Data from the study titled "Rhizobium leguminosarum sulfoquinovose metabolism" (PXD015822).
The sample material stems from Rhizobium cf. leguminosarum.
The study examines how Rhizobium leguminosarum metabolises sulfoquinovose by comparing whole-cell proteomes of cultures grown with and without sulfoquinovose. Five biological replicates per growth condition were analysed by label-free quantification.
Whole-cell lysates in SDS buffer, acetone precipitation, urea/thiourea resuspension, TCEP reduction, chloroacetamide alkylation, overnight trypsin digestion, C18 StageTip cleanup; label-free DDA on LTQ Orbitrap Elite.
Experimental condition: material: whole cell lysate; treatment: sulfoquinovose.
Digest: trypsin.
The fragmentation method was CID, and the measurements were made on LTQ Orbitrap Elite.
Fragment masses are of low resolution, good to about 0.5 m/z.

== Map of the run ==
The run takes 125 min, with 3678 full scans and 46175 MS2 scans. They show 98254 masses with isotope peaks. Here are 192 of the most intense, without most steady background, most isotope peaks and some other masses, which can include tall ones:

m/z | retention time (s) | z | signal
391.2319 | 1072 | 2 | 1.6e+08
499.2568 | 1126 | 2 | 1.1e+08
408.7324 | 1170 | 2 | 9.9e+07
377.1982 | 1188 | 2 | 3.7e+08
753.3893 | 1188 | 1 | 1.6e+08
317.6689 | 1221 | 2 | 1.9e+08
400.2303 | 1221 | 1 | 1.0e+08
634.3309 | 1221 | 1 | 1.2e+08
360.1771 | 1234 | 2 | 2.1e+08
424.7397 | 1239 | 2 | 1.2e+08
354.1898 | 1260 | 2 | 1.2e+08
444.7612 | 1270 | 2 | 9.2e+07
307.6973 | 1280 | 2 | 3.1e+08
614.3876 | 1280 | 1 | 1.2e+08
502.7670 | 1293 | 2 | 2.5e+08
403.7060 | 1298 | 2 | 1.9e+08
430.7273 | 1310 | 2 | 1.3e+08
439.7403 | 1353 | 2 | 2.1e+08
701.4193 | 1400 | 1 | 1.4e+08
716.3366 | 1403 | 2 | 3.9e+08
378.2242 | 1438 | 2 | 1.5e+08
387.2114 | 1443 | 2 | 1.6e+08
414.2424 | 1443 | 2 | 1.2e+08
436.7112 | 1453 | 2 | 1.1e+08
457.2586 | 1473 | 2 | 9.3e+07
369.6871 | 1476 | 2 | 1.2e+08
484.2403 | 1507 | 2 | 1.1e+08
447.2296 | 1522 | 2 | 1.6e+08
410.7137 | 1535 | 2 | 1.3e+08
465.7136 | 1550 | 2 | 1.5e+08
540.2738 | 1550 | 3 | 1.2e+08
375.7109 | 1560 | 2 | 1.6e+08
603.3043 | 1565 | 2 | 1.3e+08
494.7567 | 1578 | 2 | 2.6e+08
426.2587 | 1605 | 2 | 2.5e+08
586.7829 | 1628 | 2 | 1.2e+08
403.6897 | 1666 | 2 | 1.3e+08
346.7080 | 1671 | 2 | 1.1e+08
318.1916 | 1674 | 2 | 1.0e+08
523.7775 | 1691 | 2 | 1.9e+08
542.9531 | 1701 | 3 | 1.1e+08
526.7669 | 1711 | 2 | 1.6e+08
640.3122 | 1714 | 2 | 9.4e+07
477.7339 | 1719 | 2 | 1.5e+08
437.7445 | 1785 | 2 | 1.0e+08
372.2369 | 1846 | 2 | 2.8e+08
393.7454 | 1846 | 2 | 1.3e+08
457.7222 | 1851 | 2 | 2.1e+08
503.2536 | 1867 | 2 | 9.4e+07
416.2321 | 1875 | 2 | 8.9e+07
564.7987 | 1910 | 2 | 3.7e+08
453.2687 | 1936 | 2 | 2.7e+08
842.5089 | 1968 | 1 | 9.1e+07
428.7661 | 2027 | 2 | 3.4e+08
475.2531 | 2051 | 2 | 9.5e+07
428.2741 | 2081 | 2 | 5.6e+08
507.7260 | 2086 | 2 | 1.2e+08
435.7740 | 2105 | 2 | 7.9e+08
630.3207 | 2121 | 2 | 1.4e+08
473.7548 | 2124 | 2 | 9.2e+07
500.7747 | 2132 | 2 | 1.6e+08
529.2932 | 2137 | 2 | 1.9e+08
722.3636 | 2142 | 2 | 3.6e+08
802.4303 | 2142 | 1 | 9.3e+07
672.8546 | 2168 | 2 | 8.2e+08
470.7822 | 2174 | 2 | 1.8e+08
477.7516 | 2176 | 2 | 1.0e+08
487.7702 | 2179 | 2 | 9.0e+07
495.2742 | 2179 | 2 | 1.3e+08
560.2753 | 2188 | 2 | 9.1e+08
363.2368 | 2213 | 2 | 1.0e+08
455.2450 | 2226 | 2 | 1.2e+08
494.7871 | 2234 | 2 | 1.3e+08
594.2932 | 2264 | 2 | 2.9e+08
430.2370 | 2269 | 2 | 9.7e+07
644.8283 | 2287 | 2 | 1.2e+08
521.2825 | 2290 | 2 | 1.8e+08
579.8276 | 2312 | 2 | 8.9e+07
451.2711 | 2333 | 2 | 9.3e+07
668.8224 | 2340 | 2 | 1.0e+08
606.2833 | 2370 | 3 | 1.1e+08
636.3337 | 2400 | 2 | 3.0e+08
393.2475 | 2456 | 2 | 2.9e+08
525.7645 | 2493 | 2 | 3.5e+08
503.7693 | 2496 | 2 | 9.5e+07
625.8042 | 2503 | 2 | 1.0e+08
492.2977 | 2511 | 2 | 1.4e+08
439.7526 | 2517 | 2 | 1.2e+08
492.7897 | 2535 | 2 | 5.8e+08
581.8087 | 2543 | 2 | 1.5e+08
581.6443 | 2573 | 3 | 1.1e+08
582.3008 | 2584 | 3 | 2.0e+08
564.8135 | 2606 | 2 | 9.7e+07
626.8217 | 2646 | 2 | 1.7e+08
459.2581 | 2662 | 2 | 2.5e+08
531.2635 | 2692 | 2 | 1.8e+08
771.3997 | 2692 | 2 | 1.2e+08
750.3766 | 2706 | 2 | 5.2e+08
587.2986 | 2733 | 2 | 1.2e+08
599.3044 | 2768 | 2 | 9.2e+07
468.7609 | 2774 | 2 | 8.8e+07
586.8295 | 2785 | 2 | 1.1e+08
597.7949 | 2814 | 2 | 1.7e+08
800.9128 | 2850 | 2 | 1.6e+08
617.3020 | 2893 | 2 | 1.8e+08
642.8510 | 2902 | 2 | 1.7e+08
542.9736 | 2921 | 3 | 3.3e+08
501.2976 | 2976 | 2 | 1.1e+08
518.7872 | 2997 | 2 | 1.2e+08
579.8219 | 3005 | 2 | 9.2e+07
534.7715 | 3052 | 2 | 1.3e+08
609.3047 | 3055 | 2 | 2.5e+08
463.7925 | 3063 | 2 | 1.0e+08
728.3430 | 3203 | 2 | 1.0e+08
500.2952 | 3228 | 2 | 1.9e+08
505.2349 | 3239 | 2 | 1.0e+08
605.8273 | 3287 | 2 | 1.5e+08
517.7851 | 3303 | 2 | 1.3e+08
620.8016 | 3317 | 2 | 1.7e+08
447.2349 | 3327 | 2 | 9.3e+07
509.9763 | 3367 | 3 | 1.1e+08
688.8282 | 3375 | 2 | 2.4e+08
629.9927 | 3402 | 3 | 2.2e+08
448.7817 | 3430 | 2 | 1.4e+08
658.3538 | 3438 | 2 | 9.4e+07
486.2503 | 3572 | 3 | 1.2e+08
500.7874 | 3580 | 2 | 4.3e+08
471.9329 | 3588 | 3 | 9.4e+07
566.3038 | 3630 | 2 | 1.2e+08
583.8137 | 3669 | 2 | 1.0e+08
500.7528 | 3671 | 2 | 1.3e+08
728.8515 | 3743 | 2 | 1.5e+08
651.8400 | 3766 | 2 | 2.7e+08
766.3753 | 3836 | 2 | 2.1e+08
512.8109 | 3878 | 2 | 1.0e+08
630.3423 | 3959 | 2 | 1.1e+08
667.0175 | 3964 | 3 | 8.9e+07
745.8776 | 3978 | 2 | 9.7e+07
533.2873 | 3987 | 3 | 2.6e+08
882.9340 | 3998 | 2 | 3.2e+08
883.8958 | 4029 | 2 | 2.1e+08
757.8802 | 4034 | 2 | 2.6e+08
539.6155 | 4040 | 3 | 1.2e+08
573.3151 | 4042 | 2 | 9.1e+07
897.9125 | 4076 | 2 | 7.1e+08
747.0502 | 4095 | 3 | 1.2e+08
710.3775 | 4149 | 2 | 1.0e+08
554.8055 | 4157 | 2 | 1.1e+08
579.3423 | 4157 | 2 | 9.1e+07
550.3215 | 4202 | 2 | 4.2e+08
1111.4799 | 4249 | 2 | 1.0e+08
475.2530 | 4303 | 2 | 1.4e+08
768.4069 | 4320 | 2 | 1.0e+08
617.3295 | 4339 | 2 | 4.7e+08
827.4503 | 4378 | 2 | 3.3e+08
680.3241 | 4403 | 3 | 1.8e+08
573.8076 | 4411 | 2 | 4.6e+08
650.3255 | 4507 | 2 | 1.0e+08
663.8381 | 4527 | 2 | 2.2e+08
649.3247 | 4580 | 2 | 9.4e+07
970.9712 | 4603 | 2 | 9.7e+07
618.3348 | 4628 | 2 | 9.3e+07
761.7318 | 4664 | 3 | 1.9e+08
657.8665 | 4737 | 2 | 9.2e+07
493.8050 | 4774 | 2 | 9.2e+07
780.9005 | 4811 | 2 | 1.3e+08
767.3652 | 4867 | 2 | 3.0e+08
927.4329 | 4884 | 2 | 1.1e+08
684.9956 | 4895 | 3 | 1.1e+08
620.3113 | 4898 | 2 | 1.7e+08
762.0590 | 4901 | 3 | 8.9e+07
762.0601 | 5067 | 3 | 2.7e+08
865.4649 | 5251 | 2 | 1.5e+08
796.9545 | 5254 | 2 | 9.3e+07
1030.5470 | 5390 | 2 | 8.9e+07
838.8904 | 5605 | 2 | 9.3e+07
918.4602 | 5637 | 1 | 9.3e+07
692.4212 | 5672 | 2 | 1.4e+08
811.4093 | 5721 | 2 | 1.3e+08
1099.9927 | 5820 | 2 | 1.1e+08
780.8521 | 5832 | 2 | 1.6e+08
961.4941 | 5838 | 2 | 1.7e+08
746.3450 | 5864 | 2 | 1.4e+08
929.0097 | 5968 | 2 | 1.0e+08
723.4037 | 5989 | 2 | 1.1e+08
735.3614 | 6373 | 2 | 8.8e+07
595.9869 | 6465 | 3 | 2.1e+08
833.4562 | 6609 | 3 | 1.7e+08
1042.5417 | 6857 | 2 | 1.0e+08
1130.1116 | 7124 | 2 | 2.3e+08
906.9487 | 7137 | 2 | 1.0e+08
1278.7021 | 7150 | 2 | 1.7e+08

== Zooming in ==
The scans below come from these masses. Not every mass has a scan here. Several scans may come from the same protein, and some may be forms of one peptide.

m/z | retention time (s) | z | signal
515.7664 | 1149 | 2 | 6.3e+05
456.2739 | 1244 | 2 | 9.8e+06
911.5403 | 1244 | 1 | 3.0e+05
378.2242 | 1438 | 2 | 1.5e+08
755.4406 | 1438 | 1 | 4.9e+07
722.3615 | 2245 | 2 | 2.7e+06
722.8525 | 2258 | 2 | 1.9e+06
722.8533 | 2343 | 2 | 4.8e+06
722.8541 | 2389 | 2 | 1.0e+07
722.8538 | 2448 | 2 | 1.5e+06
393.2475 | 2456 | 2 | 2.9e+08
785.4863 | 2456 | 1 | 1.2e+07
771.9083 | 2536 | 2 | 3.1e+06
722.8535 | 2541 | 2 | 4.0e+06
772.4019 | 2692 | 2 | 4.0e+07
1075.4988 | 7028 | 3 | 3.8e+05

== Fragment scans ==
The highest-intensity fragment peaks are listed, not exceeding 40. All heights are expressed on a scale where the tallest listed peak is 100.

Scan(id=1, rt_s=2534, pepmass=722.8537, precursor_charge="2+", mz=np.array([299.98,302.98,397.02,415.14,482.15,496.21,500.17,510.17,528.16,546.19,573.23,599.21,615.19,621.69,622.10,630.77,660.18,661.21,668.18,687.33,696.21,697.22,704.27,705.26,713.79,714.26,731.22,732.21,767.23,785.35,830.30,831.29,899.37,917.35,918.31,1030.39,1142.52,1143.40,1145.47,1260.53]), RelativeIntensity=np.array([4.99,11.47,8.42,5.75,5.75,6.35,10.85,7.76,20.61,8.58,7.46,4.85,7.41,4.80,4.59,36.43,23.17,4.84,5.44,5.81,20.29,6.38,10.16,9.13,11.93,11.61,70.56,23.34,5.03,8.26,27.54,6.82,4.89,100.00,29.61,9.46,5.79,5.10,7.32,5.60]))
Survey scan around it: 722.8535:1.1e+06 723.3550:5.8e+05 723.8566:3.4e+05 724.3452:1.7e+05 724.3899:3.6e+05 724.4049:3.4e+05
Peak assignments:
  302.98 y2+ +QR
  546.19 y4+ +QD
  660.18 y5+ +N
  731.22 y6+ +A
  830.30 y7+ +V
  917.35 y8+ +S
  1030.39 y9+ +L
  1145.47 y10+ +N[+0.9840]
  573.23 y10++
  1260.53 y11+ +D
  630.77 y11++
  687.33 y12++ +L
  299.98 b3+ +ALD
  415.14 b4+ +N[+0.9840]
  528.16 b5+ +L
  615.19 b6+ +S
  785.35 b8+ +VA
  1142.52 b11+ +NQD
  621.69 y11-H2O++
  397.02 b4-H2O+
  510.17 b5-H2O+
  696.21 b7-H2O+
  767.23 b8-H2O+
  500.17 a5+
  713.79 prec-H2O++
  661.21 y5+ isotope
  732.21 y6+ isotope
  831.29 y7+ isotope
  918.31 y8+ isotope
  1143.40 b11+ isotope
Call: ALDN[+0.9840]LSVANQDQR
Match confidence: confident, 99%

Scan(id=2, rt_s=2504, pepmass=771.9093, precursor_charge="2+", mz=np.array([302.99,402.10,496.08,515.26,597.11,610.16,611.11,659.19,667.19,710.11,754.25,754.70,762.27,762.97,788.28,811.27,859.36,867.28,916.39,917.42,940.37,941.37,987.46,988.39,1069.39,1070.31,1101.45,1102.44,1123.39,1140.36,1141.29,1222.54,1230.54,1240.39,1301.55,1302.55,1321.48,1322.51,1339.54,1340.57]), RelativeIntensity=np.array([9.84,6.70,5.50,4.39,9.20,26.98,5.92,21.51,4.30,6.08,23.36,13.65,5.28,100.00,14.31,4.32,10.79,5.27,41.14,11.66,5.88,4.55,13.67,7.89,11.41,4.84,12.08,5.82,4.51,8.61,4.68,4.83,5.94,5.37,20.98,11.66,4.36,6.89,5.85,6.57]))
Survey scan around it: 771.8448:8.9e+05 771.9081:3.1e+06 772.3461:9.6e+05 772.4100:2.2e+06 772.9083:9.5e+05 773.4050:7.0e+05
Peak assignments:
  302.99 y3+ +VGK
  402.10 y4+ +V
  515.26 y5+ +I
  659.19 y7+ +GS
  788.28 y8+ +E
  859.36 y9+ +A
  916.39 y10+ +G
  987.46 y11+ +A
  1101.45 y12+ +N
  1230.54 y13+ +E
  1301.55 y14+ +A
  1240.39 b13+
  1339.54 b14+ +V
  610.16 b6-NH3+
  667.19 b7-NH3+
  867.28 b9-NH3+
  1123.39 b12-H2O+
  1222.54 b13-H2O+
  1321.48 b14-H2O+
  1322.51 b14-NH3+
  762.97 prec-H2O++
  611.11 b6-NH3+ isotope
  917.42 y10+ isotope
  988.39 y11+ isotope
  1102.44 y12+ isotope
  1302.55 y14+ isotope
Call: QIAENAGAEGSIVVGK
Match confidence: fairly confident, 90%
Next best: QIAENAGAEGSVIVGK, doubtful, 5%

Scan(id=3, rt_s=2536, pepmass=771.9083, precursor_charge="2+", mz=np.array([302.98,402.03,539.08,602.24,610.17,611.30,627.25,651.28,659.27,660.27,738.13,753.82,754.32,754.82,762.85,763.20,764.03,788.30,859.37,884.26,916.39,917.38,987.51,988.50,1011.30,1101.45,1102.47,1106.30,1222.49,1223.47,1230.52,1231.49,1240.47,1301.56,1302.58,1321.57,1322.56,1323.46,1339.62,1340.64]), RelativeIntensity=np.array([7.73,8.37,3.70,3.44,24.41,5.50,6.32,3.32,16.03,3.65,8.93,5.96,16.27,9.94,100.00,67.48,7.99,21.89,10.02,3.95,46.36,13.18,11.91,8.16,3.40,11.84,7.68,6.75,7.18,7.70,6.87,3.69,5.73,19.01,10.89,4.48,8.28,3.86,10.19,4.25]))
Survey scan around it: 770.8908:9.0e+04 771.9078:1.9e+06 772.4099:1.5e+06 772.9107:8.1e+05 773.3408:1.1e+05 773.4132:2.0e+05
The same precursor as scan 2. Shared peaks include scan 2's y7+, y8+, y9+, y10+, y11+, y12+, y13+ and y14+.
Peak assignments:
  302.98 y3+ +VGK
  402.03 y4+ +V
  602.24 y6+ +SI
  659.27 y7+ +G
  788.30 y8+ +E
  859.37 y9+ +A
  916.39 y10+ +G
  987.51 y11+ +A
  1101.45 y12+ +N
  1230.52 y13+ +E
  1301.56 y14+ +A
  651.28 y14++
  627.25 b6+
  884.26 b9+ +GAE
  1240.47 b13+
  1339.62 b14+ +V
  539.08 b5-NH3+
  610.17 b6-NH3+
  738.13 b8-NH3+
  1011.30 b11-NH3+
  1222.49 b13-H2O+
  1223.47 b13-NH3+
  1321.57 b14-H2O+
  1322.56 b14-NH3+
  762.85 prec-H2O++
  611.30 b6-NH3+ isotope
  660.27 y7+ isotope
  917.38 y10+ isotope
  988.50 y11+ isotope
  1102.47 y12+ isotope
  1231.49 y13+ isotope
  1302.58 y14+ isotope
  1323.46 b14-NH3+ isotope
  1340.64 b14+ isotope
Call: QIAENAGAEGSIVVGK
Match confidence: leaning, 80%
Next best: QIAENAGAEGSVIVGK, doubtful, 15%

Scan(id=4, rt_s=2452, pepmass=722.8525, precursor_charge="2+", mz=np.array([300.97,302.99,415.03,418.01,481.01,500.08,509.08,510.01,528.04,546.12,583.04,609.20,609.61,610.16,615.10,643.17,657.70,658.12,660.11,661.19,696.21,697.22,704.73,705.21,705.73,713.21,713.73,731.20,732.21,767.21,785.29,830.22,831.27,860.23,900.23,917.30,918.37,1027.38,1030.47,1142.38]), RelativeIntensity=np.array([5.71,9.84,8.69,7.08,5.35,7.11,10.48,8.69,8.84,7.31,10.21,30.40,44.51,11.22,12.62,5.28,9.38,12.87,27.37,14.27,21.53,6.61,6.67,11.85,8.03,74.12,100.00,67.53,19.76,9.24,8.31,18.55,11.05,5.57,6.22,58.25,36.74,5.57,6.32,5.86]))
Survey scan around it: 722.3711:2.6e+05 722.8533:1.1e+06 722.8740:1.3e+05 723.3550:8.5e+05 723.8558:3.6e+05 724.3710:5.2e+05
The same precursor as scan 1. Shared peaks include that scan's b11+, y2+, y4+, y5+, y6+, y7+, y8+ and y9+.
Peak assignments:
  302.99 y2+ +QR
  418.01 y3+ +D
  546.12 y4+ +Q
  660.11 y5+ +N
  731.20 y6+ +A
  830.22 y7+ +V
  917.30 y8+ +S
  1030.47 y9+ +L
  415.03 b4+
  615.10 b6+ +LS
  785.29 b8+ +VA
  1027.38 b10+ +NQ
  1142.38 b11+ +D
  643.17 y5-NH3+
  900.23 y8-NH3+
  696.21 b7-H2O+
  767.21 b8-H2O+
  500.08 a5+
  528.04 b5+ or y4-H2O+
  713.73 prec-H2O++
  661.19 y5+ isotope
  732.21 y6+ isotope
  831.27 y7+ isotope
  918.37 y8+ isotope
Call: ALDN[+0.9840]LSVANQDQR
Match confidence: fairly confident, 90%

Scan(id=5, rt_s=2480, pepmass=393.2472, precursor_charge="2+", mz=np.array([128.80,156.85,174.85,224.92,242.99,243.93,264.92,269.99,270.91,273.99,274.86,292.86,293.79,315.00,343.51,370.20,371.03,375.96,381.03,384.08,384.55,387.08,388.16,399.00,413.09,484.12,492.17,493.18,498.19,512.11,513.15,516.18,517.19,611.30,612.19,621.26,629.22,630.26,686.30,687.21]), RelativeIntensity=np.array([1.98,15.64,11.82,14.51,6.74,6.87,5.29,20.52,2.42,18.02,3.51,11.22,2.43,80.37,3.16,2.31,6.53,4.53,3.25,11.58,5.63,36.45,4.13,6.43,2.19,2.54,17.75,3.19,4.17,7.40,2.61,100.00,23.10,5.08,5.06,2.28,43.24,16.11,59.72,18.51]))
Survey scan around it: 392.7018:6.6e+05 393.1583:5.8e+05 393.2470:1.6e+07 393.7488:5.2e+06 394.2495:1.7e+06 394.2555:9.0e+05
Peak assignments:
  174.85 y1+ +R
  273.99 y2+ +V
  387.08 y3+ +I
  516.18 y4+ +E
  629.22 y5+ +I
  315.00 y5++
  686.30 y6+ +G
  343.51 y6++
  156.85 b2+ +VG
  269.99 b3+ +I
  399.00 b4+ +E
  512.11 b5+ +I
  498.19 y4-H2O+
  381.03 b4-H2O+
  128.80 a2+
  371.03 a4+
  484.12 a5+
  384.08 prec-H2O++
  388.16 y3+ isotope
  513.15 b5+ isotope
  517.19 y4+ isotope
  630.26 y5+ isotope
  687.21 y6+ isotope
Call: VGIEIVR
Match confidence: confident, 99%

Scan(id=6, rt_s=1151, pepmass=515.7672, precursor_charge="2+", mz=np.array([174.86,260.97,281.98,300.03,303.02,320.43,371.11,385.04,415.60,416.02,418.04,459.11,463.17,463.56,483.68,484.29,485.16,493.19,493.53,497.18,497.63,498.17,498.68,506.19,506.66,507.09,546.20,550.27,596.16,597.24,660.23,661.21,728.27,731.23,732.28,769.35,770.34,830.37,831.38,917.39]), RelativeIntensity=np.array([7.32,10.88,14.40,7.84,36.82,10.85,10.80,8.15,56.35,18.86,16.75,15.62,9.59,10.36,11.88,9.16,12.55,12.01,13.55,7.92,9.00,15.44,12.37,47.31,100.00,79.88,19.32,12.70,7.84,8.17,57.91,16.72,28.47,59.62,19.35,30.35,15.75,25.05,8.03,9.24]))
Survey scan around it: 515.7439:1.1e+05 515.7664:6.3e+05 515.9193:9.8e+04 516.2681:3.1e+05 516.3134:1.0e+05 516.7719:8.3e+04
Relative to scan 4, this peptide measures about 414.17 Da lighter. The peaks in common include that scan's y2+, y3+, y4+, y5+, y6+, y7+ and y8+. Moved by the same mass: scan 4's b8+ to 371.11 (b4+ here), b11+ to 728.27 (b7+ here).
Peak assignments:
  174.86 y1+ +R
  303.02 y2+ +Q
  418.04 y3+ +D
  546.20 y4+ +Q
  660.23 y5+ +N
  731.23 y6+ +A
  830.37 y7+ +V
  415.60 y7++
  917.39 y8+ +S
  459.11 y8++
  300.03 b3+ +LSV
  371.11 b4+ +A
  485.16 b5+ +N
  728.27 b7+ +QD
  596.16 b6-NH3+
  506.66 prec-H2O++
  661.21 y5+ isotope
  732.28 y6+ isotope
  831.38 y7+ isotope
Call: LSVANQDQR
Match confidence: confident, 99%

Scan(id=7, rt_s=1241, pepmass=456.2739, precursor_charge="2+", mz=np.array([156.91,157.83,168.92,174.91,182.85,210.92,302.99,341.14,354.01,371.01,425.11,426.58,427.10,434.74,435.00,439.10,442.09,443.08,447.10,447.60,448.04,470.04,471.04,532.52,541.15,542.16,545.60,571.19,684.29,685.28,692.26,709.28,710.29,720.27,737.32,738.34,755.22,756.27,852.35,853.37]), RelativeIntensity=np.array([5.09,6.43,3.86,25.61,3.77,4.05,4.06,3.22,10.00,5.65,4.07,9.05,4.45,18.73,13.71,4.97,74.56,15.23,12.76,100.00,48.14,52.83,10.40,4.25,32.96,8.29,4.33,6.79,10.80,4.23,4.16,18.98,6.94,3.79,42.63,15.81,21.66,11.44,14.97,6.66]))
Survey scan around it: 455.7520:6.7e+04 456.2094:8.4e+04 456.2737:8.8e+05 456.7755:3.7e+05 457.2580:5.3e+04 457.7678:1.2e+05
Peak assignments:
  174.91 y1+ +R
  371.01 y3+ +PV
  442.09 y4+ +A
  571.19 y5+ +E
  684.29 y6+ +I
  755.22 y7+ +A
  341.14 b3+ +RAI
  470.04 b4+ +E
  541.15 b5+ +A
  737.32 b7+ +PV
  156.91 y1-H2O+
  354.01 y3-NH3+
  425.11 y4-NH3+
  210.92 b2-NH3+
  720.27 b7-NH3+
  709.28 a7+
  447.60 prec-H2O++
  448.04 prec-NH3++
  443.08 y4+ isotope
  471.04 b4+ isotope
  542.16 b5+ isotope
  685.28 y6+ isotope
  738.34 b7+ isotope
  756.27 y7+ isotope
Call: RAIEAPVR
Match confidence: confident, 99%

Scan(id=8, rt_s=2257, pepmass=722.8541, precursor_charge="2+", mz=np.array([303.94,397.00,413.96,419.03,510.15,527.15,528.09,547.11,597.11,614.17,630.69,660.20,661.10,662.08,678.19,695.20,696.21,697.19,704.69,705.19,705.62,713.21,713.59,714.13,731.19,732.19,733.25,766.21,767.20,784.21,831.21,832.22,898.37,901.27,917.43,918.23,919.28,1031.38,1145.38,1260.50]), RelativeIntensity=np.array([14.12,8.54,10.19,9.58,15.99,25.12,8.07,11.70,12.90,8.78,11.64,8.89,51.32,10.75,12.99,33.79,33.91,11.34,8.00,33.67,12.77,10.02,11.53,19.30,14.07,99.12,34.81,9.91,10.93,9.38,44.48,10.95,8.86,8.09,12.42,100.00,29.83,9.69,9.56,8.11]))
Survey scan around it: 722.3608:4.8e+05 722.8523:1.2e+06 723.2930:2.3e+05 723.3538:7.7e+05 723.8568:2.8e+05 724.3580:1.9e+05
Same precursor as scan 1, but 5 min earlier. A modification may sit on another residue here, which would move the fragments between the two sites. The peaks in common include that scan's y10+, y11+ and y11++.
Peak assignments:
  303.94 y2+ +Q[+0.9840]R
  419.03 y3+ +D
  547.11 y4+ +Q
  661.10 y5+ +N
  732.19 y6+ +A
  831.21 y7+ +V
  918.23 y8+ +S
  1031.38 y9+ +L
  1145.38 y10+ +N
  1260.50 y11+ +D
  630.69 y11++
  413.96 b4+
  527.15 b5+ +L
  614.17 b6+ +S
  713.21 b7+ +V
  784.21 b8+ +A
  898.37 b9+ +N
  901.27 y8-NH3+
  678.19 y12-H2O++
  397.00 b4-NH3+
  510.15 b5-NH3+
  597.11 b6-NH3+
  695.20 b7-H2O+
  696.21 b7-NH3+
  766.21 b8-H2O+
  767.20 b8-NH3+
  713.59 prec-H2O++
  528.09 b5+ isotope
  662.08 y5+ isotope
  697.19 b7-NH3+ isotope
  733.25 y6+ isotope
  832.22 y7+ isotope
  919.28 y8+ isotope
Call: ALDNLSVANQDQ[+0.9840]R
Match confidence: fairly confident, 95%

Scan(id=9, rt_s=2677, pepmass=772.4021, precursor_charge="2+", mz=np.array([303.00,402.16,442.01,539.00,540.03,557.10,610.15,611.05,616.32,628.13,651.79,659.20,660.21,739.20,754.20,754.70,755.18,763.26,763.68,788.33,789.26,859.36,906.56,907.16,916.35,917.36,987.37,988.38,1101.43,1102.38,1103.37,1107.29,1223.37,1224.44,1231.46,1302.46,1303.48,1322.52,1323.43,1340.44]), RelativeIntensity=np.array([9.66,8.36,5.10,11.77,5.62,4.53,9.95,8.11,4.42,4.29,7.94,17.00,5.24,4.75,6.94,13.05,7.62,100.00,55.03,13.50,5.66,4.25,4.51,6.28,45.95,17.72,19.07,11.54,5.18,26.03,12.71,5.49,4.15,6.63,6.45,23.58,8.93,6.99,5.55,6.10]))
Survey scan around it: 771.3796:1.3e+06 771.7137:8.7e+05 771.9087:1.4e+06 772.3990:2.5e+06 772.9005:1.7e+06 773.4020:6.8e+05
Compared with scan 2, the neutral mass is about 0.99 Da heavier. Shared peaks include that scan's y3+, y4+, y7+, y8+, y9+, y10+ and y11+.
Peak assignments:
  303.00 y3+ +VGK
  402.16 y4+ +V
  659.20 y7+ +GSI
  788.33 y8+ +E
  859.36 y9+ +A
  916.35 y10+ +G
  987.37 y11+ +A
  1102.38 y12+ +N[+0.9840]
  1231.46 y13+ +E
  616.32 y13++
  1302.46 y14+ +A
  651.79 y14++
  442.01 b4+
  557.10 b5+ +N[+0.9840]
  628.13 b6+ +A
  1340.44 b14+
  539.00 b5-H2O+
  610.15 b6-H2O+
  739.20 b8-NH3+
  1223.37 b13-H2O+
  1224.44 b13-NH3+
  1322.52 b14-H2O+
  763.26 prec-H2O++
  660.21 y7+ isotope
  789.26 y8+ isotope
  917.36 y10+ isotope
  988.38 y11+ isotope
  1103.37 y12+ isotope
  1303.48 y14+ isotope
Call: QIAEN[+0.9840]AGAEGSIVVGK
Match confidence: confident, 98%

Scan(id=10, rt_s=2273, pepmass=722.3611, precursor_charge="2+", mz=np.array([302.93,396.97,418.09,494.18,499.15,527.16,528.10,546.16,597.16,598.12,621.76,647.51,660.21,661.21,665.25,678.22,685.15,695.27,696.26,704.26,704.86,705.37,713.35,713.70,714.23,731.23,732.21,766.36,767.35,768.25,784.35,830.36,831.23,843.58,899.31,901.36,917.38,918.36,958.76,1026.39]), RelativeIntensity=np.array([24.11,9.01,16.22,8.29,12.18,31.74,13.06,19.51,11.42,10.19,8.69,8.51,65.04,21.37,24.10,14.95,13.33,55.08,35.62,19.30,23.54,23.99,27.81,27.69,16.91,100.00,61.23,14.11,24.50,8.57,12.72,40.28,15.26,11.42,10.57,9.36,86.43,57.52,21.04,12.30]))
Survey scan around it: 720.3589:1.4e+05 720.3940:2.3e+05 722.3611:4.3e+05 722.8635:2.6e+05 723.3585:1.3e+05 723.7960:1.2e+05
Against scan 4, the neutral mass is about 0.98 Da lighter. The peaks in common include that scan's y3+, y4+, y5+, y6+, y7+ and y8+.
Peak assignments:
  418.09 y3+ +DQR
  546.16 y4+ +Q
  660.21 y5+ +N
  731.23 y6+ +A
  830.36 y7+ +V
  917.38 y8+ +S
  527.16 b5+
  784.35 b8+ +SVA
  1026.39 b10+ +NQ
  899.31 y8-H2O+
  597.16 b6-NH3+
  695.27 b7-H2O+
  766.36 b8-H2O+
  767.35 b8-NH3+
  499.15 a5+
  528.10 b5+ isotope
  661.21 y5+ isotope
  732.21 y6+ isotope
  768.25 b8-NH3+ isotope
  831.23 y7+ isotope
  918.36 y8+ isotope
Call: ALDNLSVANQDQR
Match confidence: confident, 99%

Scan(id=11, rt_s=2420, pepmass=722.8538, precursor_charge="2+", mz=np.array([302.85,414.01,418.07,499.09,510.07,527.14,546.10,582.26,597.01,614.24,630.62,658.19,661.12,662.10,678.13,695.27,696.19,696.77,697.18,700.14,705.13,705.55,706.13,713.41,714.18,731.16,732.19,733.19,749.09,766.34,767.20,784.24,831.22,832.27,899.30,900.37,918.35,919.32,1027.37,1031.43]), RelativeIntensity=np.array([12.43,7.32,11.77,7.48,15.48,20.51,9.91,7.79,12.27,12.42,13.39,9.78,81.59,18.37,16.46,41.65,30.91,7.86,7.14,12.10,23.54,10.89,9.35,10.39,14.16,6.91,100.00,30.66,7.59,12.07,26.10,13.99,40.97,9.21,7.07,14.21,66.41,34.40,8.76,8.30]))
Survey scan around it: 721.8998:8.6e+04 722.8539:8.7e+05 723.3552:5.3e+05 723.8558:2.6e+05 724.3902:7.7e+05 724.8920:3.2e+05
The same precursor as scan 8, but 3 min later. A modification may sit on another residue here, which would move the fragments between the two sites. Recurring here: scan 8's b6+, b8+, y5+, y6+, y7+, y8+, y9+ and y11++.
Peak assignments:
  418.07 y3+ +DQR
  546.10 y4+ +Q
  661.12 y5+ +N[+0.9840]
  732.19 y6+ +A
  831.22 y7+ +V
  918.35 y8+ +S
  1031.43 y9+ +L
  630.62 y11++ +DN
  414.01 b4+
  527.14 b5+ +L
  614.24 b6+ +S
  784.24 b8+ +VA
  899.30 b9+ +N[+0.9840]
  1027.37 b10+ +Q
  900.37 y8-H2O+
  510.07 b5-NH3+
  695.27 b7-H2O+
  766.34 b8-H2O+
  767.20 b8-NH3+
  499.09 a5+
  662.10 y5+ isotope
  733.19 y6+ isotope
  832.27 y7+ isotope
  919.32 y8+ isotope
Call: ALDNLSVAN[+0.9840]QDQR
Match confidence: fairly confident, 95%

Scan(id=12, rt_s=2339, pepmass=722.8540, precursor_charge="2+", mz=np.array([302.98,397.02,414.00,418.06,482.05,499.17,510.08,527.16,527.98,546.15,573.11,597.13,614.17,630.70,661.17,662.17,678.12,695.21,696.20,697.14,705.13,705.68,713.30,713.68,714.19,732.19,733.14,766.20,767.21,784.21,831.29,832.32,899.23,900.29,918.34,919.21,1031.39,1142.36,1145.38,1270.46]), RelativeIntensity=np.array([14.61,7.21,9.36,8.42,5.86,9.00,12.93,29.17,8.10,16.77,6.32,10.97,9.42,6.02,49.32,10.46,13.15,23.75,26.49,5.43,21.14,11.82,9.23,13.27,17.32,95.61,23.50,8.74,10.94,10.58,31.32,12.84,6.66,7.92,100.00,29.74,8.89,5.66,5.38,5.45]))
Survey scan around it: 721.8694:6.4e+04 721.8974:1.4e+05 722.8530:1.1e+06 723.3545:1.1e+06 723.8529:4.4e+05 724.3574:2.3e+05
Same precursor as scan 8. A modification may sit on another residue here, which would move the fragments between the two sites. Recurring here: that scan's b8+, y5+, y6+, y7+, y8+, y9+, y10+ and y11++.
Peak assignments:
  302.98 y2+ +QR
  418.06 y3+ +D
  546.15 y4+ +Q
  661.17 y5+ +N[+0.9840]
  732.19 y6+ +A
  831.29 y7+ +V
  918.34 y8+ +S
  1031.39 y9+ +L
  1145.38 y10+ +N
  573.11 y10++
  630.70 y11++ +D
  414.00 b4+
  527.16 b5+ +L
  614.17 b6+ +S
  713.30 b7+ +V
  784.21 b8+ +A
  899.23 b9+ +N[+0.9840]
  1142.36 b11+ +QD
  1270.46 b12+ +Q
  900.29 y8-H2O+
  397.02 b4-NH3+
  510.08 b5-NH3+
  597.13 b6-NH3+
  695.21 b7-H2O+
  696.20 b7-NH3+
  766.20 b8-H2O+
  767.21 b8-NH3+
  499.17 a5+
  713.68 prec-H2O++
  527.98 b5+ isotope
  662.17 y5+ isotope
  697.14 b7-NH3+ isotope
  733.14 y6+ isotope
  832.32 y7+ isotope
  919.21 y8+ isotope
Call: ALDNLSVAN[+0.9840]QDQR
Match confidence: confident, 98%

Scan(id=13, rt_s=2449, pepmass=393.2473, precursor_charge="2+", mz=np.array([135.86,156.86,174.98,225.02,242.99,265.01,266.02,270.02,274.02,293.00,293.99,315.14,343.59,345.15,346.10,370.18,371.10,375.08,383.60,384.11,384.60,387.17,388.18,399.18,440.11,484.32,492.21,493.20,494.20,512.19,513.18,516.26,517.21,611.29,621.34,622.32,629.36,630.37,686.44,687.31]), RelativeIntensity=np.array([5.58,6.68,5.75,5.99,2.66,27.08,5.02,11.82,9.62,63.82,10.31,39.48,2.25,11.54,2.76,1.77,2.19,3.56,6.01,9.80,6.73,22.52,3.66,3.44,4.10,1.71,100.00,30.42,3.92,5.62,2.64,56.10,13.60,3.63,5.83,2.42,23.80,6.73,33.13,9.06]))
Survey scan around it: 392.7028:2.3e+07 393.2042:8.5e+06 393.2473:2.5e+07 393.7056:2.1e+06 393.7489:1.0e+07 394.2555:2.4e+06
Same precursor as scan 5. The peaks in common include that scan's y1+, y2+, y3+, y4+, y5+, y5++, y6+ and y6++.
Peak assignments:
  174.98 y1+ +R
  274.02 y2+ +V
  387.17 y3+ +I
  516.26 y4+ +E
  629.36 y5+ +I
  315.14 y5++
  686.44 y6+ +G
  343.59 y6++
  270.02 b3+ +VGI
  399.18 b4+ +E
  512.19 b5+ +I
  370.18 y3-NH3+
  371.10 a4+
  384.11 prec-H2O++
  388.18 y3+ isotope
  517.21 y4+ isotope
  630.37 y5+ isotope
  687.31 y6+ isotope
Call: VGIEIVR
Match confidence: confident, 99%

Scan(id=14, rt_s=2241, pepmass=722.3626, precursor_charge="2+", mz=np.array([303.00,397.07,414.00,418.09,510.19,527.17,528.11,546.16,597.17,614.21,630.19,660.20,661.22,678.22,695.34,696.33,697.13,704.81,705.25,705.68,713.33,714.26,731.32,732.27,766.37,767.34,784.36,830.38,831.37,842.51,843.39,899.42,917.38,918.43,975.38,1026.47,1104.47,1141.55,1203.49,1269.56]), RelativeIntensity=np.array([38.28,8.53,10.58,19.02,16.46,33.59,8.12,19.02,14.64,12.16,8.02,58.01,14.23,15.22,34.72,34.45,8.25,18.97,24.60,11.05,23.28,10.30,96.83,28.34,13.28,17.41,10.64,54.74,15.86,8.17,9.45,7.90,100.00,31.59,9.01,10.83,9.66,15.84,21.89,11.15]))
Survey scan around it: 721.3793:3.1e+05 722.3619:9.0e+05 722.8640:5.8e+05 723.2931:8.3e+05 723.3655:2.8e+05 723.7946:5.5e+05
Same precursor as scan 10. The peaks in common include that scan's b8+, b10+, y3+, y4+, y5+, y6+, y7+ and y8+.
Peak assignments:
  303.00 y2+ +QR
  418.09 y3+ +D
  546.16 y4+ +Q
  660.20 y5+ +N
  731.32 y6+ +A
  830.38 y7+ +V
  917.38 y8+ +S
  630.19 y11++ +DNL
  414.00 b4+
  527.17 b5+ +L
  614.21 b6+ +S
  784.36 b8+ +VA
  1026.47 b10+ +NQ
  1141.55 b11+ +D
  1269.56 b12+ +Q
  899.42 y8-H2O+
  397.07 b4-NH3+
  510.19 b5-NH3+
  597.17 b6-NH3+
  695.34 b7-H2O+
  766.37 b8-H2O+
  767.34 b8-NH3+
  528.11 b5+ isotope
  661.22 y5+ isotope
  732.27 y6+ isotope
  831.37 y7+ isotope
  918.43 y8+ isotope
Call: ALDNLSVANQDQR
Match confidence: confident, 99%

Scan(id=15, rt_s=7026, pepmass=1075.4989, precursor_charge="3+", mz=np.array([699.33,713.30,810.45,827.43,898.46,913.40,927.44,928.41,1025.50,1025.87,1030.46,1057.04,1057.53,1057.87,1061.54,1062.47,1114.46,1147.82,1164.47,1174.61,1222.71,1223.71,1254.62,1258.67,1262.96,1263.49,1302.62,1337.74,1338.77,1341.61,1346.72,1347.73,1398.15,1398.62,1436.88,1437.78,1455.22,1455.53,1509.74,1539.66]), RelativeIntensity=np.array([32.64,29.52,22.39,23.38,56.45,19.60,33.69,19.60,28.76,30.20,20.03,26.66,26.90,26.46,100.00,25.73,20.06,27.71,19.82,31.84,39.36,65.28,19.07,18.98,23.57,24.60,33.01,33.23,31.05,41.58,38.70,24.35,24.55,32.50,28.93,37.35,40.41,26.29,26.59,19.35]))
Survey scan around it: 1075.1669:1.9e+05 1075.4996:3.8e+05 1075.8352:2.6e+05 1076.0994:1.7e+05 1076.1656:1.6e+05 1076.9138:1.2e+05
Peak assignments:
  699.33 y7+
  827.43 y8+ +Q
  898.46 y9+ +A
  1061.54 y10+ +Y
  1174.61 y11+ +L
  1346.72 y13+ +GD
  1509.74 y14+ +Y
  1258.67 y23++
  1114.46 b9+
  1025.87 b18++
  1263.49 b22++
  1455.22 b26++
  1539.66 b28++ +PA
  810.45 y8-NH3+
  1062.47 y10+ isotope
  1347.73 y13+ isotope
Call: EKSEFSYGWNAQTGEYGDLYAQGVIDPAK at M+1
Match confidence: tentative, 45%
Next best: EKSEFSYGWN[+0.9840]AQTGEYGDLYAQGVIDPAK, doubtful, 30%; EKSEFSYGWNAQ[+0.9840]TGEYGDLYAQGVIDPAK, doubtful, 10%

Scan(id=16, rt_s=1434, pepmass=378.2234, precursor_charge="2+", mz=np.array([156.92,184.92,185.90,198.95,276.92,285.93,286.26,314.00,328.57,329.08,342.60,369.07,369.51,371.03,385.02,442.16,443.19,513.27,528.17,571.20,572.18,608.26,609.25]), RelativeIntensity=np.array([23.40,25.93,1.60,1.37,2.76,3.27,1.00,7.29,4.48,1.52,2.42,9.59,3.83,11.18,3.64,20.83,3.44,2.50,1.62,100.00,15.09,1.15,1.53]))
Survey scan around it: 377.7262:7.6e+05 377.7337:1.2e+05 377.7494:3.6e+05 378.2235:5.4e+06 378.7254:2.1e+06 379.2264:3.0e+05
Against scan 7, the neutral mass is about 156.10 Da lighter. The peaks in common include that scan's y3+, y4+ and y5+. Moved by the same mass: scan 7's b3+ to 184.92 (b2+ here), b4+ to 314.00 (b3+ here), b5+ to 385.02 (b4+ here).
Peak assignments:
  371.03 y3+ +PVR
  442.16 y4+ +A
  571.20 y5+ +E
  342.60 y6++ +I
  184.92 b2+ +AI
  314.00 b3+ +E
  385.02 b4+ +A
  156.92 y1-H2O+ or a2+
  369.07 prec-H2O++
  443.19 y4+ isotope
  572.18 y5+ isotope
Call: AIEAPVR
Match confidence: fairly confident, 95%

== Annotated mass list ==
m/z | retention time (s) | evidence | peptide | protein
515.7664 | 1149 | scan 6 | LSVANQDQR | groL
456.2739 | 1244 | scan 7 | RAIEAPVR | groL
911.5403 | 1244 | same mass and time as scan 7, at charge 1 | RAIEAPVR | groL
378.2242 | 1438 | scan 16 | AIEAPVR | groL
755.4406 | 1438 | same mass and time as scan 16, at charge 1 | AIEAPVR | groL
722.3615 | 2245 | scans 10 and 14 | ALDNLSVANQDQR | groL
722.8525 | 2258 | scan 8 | ALDNLSVANQDQ[+0.9840]R | groL
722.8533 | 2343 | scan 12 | ALDNLSVAN[+0.9840]QDQR | groL
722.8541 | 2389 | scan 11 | ALDNLSVAN[+0.9840]QDQR | groL
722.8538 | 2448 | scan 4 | ALDN[+0.9840]LSVANQDQR | groL
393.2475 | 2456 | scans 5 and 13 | VGIEIVR | groL
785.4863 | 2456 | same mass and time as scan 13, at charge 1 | VGIEIVR | groL
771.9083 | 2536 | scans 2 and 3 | QIAENAGAEGSIVVGK | groL
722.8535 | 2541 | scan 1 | ALDN[+0.9840]LSVANQDQR | groL
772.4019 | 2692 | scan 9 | QIAEN[+0.9840]AGAEGSIVVGK | groL
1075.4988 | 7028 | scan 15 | EKSEFSYGWNAQTGEYGDLYAQGVIDPAK at M+1 (modification uncertain) | groL

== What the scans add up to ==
- Scans 1, 2, 4, 5, 6, 7, 8, 9, 10, 11, 12, 13, 14, 15 and 16: 7 peptides of Chaperonin GroEL (groL, A0A7Y2W4X6, Rhizobium laguerreae). These scans cover residues 425-468 and 471-499 of its 542 residues. Scan 3 may belong here too.